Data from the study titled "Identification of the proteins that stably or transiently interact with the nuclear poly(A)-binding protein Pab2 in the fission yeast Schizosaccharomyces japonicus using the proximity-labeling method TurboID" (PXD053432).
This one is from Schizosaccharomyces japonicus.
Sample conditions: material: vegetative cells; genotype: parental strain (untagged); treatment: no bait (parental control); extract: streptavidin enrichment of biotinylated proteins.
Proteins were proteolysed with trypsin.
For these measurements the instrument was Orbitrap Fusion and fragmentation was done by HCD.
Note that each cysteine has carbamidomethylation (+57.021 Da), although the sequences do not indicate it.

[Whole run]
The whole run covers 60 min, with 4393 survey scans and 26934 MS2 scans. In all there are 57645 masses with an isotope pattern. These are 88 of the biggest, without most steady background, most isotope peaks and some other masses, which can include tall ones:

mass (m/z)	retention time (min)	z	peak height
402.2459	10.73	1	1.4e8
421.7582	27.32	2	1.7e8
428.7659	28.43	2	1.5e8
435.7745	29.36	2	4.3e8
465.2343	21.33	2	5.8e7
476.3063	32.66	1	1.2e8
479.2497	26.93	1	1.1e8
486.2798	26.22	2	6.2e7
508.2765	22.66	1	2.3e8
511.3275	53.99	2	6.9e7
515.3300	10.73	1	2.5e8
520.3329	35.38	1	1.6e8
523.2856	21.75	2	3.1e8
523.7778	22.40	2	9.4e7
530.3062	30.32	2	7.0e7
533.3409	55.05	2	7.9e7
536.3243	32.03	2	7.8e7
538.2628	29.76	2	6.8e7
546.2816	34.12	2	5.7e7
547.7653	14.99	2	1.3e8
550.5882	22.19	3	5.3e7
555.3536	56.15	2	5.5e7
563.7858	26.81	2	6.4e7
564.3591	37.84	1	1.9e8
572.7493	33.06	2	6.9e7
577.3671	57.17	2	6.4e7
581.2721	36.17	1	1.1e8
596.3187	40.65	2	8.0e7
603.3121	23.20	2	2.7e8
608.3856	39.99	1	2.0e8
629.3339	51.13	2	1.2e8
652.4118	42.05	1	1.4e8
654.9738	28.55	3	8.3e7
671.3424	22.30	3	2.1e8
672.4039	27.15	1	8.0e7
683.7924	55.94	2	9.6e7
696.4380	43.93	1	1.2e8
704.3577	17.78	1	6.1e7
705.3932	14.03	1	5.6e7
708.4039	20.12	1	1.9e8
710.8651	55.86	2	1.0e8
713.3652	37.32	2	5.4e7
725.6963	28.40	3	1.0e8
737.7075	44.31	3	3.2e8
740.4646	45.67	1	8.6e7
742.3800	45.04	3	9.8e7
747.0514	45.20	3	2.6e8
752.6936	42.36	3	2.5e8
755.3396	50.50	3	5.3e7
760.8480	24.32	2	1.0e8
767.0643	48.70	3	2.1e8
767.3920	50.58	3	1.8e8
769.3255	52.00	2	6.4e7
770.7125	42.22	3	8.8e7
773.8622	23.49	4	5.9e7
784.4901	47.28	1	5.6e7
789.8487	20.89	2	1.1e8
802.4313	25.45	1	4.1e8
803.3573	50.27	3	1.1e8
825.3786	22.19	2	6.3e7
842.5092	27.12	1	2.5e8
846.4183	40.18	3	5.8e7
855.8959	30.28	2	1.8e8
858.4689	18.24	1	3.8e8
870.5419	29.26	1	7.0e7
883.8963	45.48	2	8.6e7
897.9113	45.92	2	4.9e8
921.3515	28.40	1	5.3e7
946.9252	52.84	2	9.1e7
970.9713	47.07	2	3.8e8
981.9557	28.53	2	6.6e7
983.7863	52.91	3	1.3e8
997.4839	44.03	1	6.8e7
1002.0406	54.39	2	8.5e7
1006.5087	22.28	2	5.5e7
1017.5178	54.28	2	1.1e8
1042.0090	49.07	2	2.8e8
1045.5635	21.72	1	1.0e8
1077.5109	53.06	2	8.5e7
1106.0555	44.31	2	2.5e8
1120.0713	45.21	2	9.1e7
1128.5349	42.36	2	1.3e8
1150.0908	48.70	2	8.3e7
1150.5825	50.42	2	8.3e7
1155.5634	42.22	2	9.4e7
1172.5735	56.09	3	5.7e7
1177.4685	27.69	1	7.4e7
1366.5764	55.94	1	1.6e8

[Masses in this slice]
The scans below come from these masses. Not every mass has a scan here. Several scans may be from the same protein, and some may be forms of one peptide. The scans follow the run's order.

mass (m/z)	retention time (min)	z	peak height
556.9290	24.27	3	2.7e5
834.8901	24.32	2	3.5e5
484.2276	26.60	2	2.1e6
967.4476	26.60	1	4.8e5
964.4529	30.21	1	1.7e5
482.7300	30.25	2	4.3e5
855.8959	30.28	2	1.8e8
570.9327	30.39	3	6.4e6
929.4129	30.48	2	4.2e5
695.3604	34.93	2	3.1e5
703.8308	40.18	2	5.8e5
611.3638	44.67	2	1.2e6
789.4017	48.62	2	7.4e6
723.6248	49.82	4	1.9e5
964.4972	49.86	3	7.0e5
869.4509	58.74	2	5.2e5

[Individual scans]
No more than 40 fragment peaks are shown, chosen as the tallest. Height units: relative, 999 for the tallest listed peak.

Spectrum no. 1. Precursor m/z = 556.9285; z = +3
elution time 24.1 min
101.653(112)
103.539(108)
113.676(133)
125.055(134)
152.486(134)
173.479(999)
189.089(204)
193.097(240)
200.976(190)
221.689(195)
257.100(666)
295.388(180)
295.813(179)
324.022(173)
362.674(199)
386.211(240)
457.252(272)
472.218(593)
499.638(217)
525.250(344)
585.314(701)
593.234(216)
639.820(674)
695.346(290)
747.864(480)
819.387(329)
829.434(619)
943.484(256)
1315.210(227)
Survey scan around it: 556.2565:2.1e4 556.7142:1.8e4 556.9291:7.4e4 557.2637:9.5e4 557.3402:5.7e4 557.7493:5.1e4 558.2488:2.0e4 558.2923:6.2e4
Top candidate: SSSEPTHNPFQAPNR, high
From: Reticulon-like protein (rtn1, B6JZ25)
Fragment matches:
ion	m/z
y3	386.211
y4	457.252
y5	585.314
y11²⁺	639.820
y12-H2O²⁺	695.346
y13²⁺	747.864
y7	829.434
y8	943.484

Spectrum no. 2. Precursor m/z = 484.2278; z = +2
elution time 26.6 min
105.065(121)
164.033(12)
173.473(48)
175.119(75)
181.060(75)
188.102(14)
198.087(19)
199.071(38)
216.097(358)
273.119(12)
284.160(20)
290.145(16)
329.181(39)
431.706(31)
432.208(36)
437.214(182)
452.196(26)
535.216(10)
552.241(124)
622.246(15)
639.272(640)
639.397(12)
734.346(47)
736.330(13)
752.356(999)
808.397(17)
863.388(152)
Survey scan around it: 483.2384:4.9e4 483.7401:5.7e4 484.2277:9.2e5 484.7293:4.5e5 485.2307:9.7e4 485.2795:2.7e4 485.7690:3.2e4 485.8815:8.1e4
Top candidate: SQLSDFDR, high
From: 60S ribosomal protein L14 (rpl14, B6K0H1)
Fragment matches:
ion	m/z
y1	175.119
a2	188.102
b2-H2O	198.087
b2-NH3	199.071
b2	216.097
y2-NH3	273.119
y2	290.145
b3	329.181
y7-H2O²⁺	431.706
y3	437.214
y4-NH3	535.216
y4	552.241
y5-NH3	622.246
y5	639.272
y6-H2O	734.346
y6	752.356
y7-NH3	863.388

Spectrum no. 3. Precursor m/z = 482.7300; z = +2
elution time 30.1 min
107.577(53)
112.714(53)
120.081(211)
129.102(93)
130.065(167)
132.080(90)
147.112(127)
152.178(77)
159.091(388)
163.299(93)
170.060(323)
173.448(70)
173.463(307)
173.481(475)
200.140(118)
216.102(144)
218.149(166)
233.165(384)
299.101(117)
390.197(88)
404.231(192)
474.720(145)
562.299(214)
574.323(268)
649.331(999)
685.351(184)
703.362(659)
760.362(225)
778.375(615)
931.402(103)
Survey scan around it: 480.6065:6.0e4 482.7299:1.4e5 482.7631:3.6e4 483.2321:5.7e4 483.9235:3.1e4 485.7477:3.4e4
Top candidate: WESSAWAK, high
From: 60S ribosomal protein L14 (rpl14, B6K0H1)
Fragment matches:
ion	m/z
y1-H2O	129.102
y1	147.112
W immonium	159.091
y2-H2O	200.140
y2	218.149
y3	404.231
y5	562.299
y6	649.331
y7-H2O	760.362
y7	778.375

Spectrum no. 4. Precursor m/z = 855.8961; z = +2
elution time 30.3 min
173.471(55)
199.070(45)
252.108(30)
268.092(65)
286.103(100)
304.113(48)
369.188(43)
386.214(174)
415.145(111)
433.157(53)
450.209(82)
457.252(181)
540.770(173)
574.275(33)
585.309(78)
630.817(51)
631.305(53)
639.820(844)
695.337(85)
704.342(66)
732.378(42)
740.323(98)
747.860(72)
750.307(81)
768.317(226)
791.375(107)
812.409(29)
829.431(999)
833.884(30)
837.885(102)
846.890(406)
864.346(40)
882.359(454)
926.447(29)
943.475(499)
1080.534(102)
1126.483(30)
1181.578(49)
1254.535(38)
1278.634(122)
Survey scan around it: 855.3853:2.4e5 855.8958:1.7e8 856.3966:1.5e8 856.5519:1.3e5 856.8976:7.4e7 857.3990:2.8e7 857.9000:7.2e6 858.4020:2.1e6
Relative to scan 1, this peptide measures about 42.01 Da heavier. The peaks in common include scan 1's y3, y4, y5, y7, y8, y11²⁺ and y13²⁺.
Top candidate: (+42.01)-SSSEPTHNPFQAPNR, high
From: Reticulon-like protein (rtn1, B6JZ25)
Fragment matches:
ion	m/z
b2-H2O	199.070
int. HN	252.108
b3-H2O	286.103
b3	304.113
y3-NH3	369.188
y3	386.214
b4-H2O	415.145
b4	433.157
int. PTHN	450.209
y4	457.252
y9²⁺	540.770
y5	585.309
y11-H2O²⁺	630.817
y11-NH3²⁺	631.305
y11²⁺	639.820
y12-H2O²⁺	695.337
y12²⁺	704.342
y6	732.378
a7	740.323
y13²⁺	747.860
b7-H2O	750.307
b7	768.317
y14²⁺	791.375
y7-NH3	812.409
y7	829.431
p-H2O²⁺	846.890
b8-H2O	864.346
b8	882.359
y8-NH3	926.447
y8	943.475
y9	1080.534
b10	1126.483
y10	1181.578
b11	1254.535
y11	1278.634

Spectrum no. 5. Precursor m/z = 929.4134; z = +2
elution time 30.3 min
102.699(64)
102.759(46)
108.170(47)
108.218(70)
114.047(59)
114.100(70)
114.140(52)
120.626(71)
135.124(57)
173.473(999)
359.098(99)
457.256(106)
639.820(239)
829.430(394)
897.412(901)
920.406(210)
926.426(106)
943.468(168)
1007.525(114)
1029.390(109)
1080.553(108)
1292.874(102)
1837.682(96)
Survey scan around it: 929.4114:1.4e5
Relative to scan 4, the neutral mass is about 147.03 Da heavier. The peaks in common include scan 4's y4, y7, y8, y9 and y11²⁺. Moved by the same mass: that scan's b8 to 1029.390 (b9 here).
Top candidate: (+42.01)-M(+15.99)SSSEPTHNPFQAPNR, fairly high
From: Reticulon-like protein (rtn1, B6JZ25)
Fragment matches:
ion	m/z
y4	457.256
y11²⁺	639.820
y7	829.430
p-CH4SO²⁺	897.412
p-H2O²⁺	920.406
y8	943.468
b9	1029.390
y9	1080.553

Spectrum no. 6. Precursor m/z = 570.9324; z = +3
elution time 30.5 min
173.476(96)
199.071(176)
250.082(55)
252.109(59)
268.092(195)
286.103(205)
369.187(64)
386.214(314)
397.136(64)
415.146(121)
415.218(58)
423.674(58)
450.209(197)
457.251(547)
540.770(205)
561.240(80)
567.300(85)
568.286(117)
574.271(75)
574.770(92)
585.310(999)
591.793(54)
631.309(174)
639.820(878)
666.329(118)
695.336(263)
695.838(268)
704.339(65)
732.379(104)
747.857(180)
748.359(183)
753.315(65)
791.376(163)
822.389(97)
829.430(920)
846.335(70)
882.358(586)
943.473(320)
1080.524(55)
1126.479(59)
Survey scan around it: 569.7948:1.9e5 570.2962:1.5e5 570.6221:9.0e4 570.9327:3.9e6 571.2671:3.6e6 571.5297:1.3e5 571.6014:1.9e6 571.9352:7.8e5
The same neutral mass as scan 4, in a different charge state and at about the same time. Shared peaks include scan 4's y7, y8, y9, y9²⁺, y11²⁺, y12²⁺, y13²⁺ and y14²⁺.
Top candidate: (+42.01)-SSSEPTHNPFQAPNR, high
From: Reticulon-like protein (rtn1, B6JZ25)
Fragment matches:
ion	m/z
b2-H2O	199.071
int. HN	252.109
b3-H2O	286.103
y3-NH3	369.187
y3	386.214
b4-H2O	415.146
y7²⁺	415.218
int. PTHN	450.209
y4	457.251
y9²⁺	540.770
y5-NH3	568.286
y5	585.310
y11-NH3²⁺	631.309
y11²⁺	639.820
y12-H2O²⁺	695.336
y12-H2O²⁺ iso1	695.838
y12²⁺	704.339
y6	732.379
y13²⁺	747.857
y13²⁺ iso1	748.359
y14²⁺	791.376
y7	829.430
b8	882.358
y8	943.473
y9	1080.524
b10	1126.479

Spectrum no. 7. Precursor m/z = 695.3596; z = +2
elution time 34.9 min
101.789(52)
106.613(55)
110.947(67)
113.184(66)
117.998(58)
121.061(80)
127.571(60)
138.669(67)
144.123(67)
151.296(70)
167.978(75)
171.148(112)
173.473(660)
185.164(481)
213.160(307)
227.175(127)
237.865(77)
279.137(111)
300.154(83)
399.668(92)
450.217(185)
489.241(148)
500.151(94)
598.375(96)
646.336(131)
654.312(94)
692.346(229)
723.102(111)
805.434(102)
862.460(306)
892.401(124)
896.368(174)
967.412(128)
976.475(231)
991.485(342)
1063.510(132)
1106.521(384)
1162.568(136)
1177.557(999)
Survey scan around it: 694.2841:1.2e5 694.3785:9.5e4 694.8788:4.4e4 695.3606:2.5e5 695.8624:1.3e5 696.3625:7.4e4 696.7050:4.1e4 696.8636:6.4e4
Top candidate: VLADEGIEITSDK, high
From: 60S acidic ribosomal protein Rpp1-1 (rpp1a, B6JXU8)
Fragment matches:
ion	m/z
a2	185.164
b2	213.160
int. LAD	300.154
y4	450.217
y6	692.346
y7	805.434
y8	862.460
y9	991.485
y10	1106.521
y11	1177.557

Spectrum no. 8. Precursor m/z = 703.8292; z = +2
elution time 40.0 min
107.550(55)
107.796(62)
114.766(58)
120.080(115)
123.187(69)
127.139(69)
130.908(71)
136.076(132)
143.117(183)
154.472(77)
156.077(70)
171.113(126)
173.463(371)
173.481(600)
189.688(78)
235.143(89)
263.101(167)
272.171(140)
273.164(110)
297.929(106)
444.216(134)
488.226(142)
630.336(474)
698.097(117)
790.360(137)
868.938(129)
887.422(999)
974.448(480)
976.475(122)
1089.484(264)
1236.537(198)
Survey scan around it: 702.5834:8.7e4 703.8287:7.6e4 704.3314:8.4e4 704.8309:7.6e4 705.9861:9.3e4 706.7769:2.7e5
Top candidate: AVFDSPCPNFPR, high
From: 60S ribosomal protein L14 (rpl14, B6K0H1)
Fragment matches:
ion	m/z
F immonium	120.080
a2	143.117
b2	171.113
int. FD	263.101
y2	272.171
y7²⁺	444.216
y5	630.336
y6	790.360
y7	887.422
y8	974.448
y9	1089.484
y10	1236.537

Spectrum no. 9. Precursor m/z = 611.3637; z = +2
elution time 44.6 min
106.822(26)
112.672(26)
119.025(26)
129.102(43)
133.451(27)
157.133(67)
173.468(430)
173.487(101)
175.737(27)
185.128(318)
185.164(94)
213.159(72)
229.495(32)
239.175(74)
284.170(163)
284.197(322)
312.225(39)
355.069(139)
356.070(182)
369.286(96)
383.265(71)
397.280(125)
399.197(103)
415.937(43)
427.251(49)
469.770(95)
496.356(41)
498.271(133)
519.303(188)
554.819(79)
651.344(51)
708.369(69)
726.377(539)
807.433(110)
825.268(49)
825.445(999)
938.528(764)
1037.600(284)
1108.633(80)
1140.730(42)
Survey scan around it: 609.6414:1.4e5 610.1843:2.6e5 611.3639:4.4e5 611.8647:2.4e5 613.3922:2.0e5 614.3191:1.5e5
Top candidate: LAVIVDIVDHK, medium or IAVIVDIVDHK, very low
Leucine and isoleucine cannot be told apart here.
From: 60S ribosomal protein L14 (rpl14, B6K0H1)
Fragment matches for the leading candidate:
ion	m/z
y1-H2O	129.102
a2	157.133
b2	185.128
int. VI-CO	185.164
int. VI	213.159
y2	284.170
b3	284.197
int. VIV	312.225
a4	369.286
int. AVIV	383.265
b4	397.280
y3	399.197
int. VIVD	427.251
y8²⁺	469.770
b5	496.356
y4	498.271
y9²⁺	519.303
y10²⁺	554.819
y6-H2O	708.369
y6	726.377
y7-H2O	807.433
y7	825.445
y8	938.528
y9	1037.600
y10	1108.633

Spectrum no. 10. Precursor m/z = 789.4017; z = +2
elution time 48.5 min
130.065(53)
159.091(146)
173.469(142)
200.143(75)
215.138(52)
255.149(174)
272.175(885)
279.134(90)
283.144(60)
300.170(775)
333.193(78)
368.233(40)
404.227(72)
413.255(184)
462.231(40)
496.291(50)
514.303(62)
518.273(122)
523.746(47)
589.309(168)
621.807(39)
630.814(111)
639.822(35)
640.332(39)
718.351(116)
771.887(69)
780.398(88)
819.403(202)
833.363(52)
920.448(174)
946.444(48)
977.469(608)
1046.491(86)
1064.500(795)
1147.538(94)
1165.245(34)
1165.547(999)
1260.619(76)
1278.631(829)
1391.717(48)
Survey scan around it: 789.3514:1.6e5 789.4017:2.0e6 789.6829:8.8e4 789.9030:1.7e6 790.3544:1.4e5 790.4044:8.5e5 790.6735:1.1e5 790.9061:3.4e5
Top candidate: WIITCPFASHAFK, medium
Fragment matches:
ion	m/z
W immonium	159.091
int. IT	215.138
a2	272.175
b2	300.170
b3	413.255
b4-H2O	496.291
b4	514.303
y9-H2O²⁺	523.746
y5	589.309
y11-H2O²⁺	630.814
y11²⁺	639.822
p-H2O²⁺	780.398
y9-H2O	1046.491
y9	1064.500
y10-H2O	1147.538
y10	1165.547
y11-H2O	1260.619
y11	1278.631
y12	1391.717

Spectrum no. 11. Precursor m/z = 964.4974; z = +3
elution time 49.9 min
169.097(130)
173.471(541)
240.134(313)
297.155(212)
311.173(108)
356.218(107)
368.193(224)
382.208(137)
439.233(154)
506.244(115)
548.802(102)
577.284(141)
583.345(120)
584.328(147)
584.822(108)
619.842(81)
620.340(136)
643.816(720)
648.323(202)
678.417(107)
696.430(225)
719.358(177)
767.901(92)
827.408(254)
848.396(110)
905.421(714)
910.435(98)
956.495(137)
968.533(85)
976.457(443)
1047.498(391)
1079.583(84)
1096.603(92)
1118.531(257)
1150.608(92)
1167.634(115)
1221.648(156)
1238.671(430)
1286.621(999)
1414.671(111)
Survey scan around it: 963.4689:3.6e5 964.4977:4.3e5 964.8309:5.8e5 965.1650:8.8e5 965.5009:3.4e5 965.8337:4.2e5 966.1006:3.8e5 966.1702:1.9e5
Top candidate: ELLLNIGSGAGAAAPAAGAPAAAAGEAAAEETK, high
From: 60S acidic ribosomal protein Rpp1-1 (rpp1a, B6JXU8)
Fragment matches:
ion	m/z
int. AP	169.097
int. AAP	240.134
int. PAAG	297.155
int. AAAP	311.173
b3	356.218
int. PAAGA	368.193
int. PAAAA	382.208
int. PAAAAG	439.233
y4	506.244
y5	577.284
b5	583.345
y14²⁺	643.816
y6	648.323
b6-H2O	678.417
b6	696.430
y7	719.358
y19²⁺	827.408
y8	848.396
y9	905.421
b10	968.533
y10	976.457
y11	1047.498
b12-NH3	1079.583
b12	1096.603
y12	1118.531
b13-NH3	1150.608
b13	1167.634
b14-NH3	1221.648
b14	1238.671
y14	1286.621
y16	1414.671

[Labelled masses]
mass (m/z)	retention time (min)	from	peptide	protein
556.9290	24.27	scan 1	SSSEPTHNPFQAPNR	rtn1
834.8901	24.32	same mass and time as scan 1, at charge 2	SSSEPTHNPFQAPNR	rtn1
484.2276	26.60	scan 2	SQLSDFDR	rpl14
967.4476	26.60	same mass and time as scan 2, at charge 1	SQLSDFDR	rpl14
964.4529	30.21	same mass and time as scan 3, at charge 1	WESSAWAK	rpl14
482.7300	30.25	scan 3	WESSAWAK	rpl14
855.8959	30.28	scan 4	(+42.01)-SSSEPTHNPFQAPNR	rtn1
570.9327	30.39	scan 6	(+42.01)-SSSEPTHNPFQAPNR	rtn1
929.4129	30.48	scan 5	(+42.01)-M(+15.99)SSSEPTHNPFQAPNR	rtn1
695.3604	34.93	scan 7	VLADEGIEITSDK	rpp1a
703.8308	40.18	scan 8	AVFDSPCPNFPR	rpl14
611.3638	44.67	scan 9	LAVIVDIVDHK (I or L uncertain)	rpl14
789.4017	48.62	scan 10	WIITCPFASHAFK (uncertain)	-
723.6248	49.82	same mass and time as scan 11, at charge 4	ELLLNIGSGAGAAAPAAGAPAAAAGEAAAEETK	rpp1a
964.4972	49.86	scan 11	ELLLNIGSGAGAAAPAAGAPAAAAGEAAAEETK	rpp1a
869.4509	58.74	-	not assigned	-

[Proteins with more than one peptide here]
- Scans 1, 4, 5 and 6: 2 peptides of Reticulon-like protein (rtn1, B6JZ25). These scans cover residues 1-16 of its 425 residues.
- Scans 2, 3, 8 and 9: 4 peptides of 60S ribosomal protein L14 (rpl14, B6K0H1). These scans cover residues 25-35, 37-48, 87-94 and 103-110 of its 131 residues.
- Scans 7 and 11: 2 peptides of 60S acidic ribosomal protein Rpp1-1 (rpp1a, B6JXU8). These scans cover residues 14-26 and 57-89 of its 108 residues.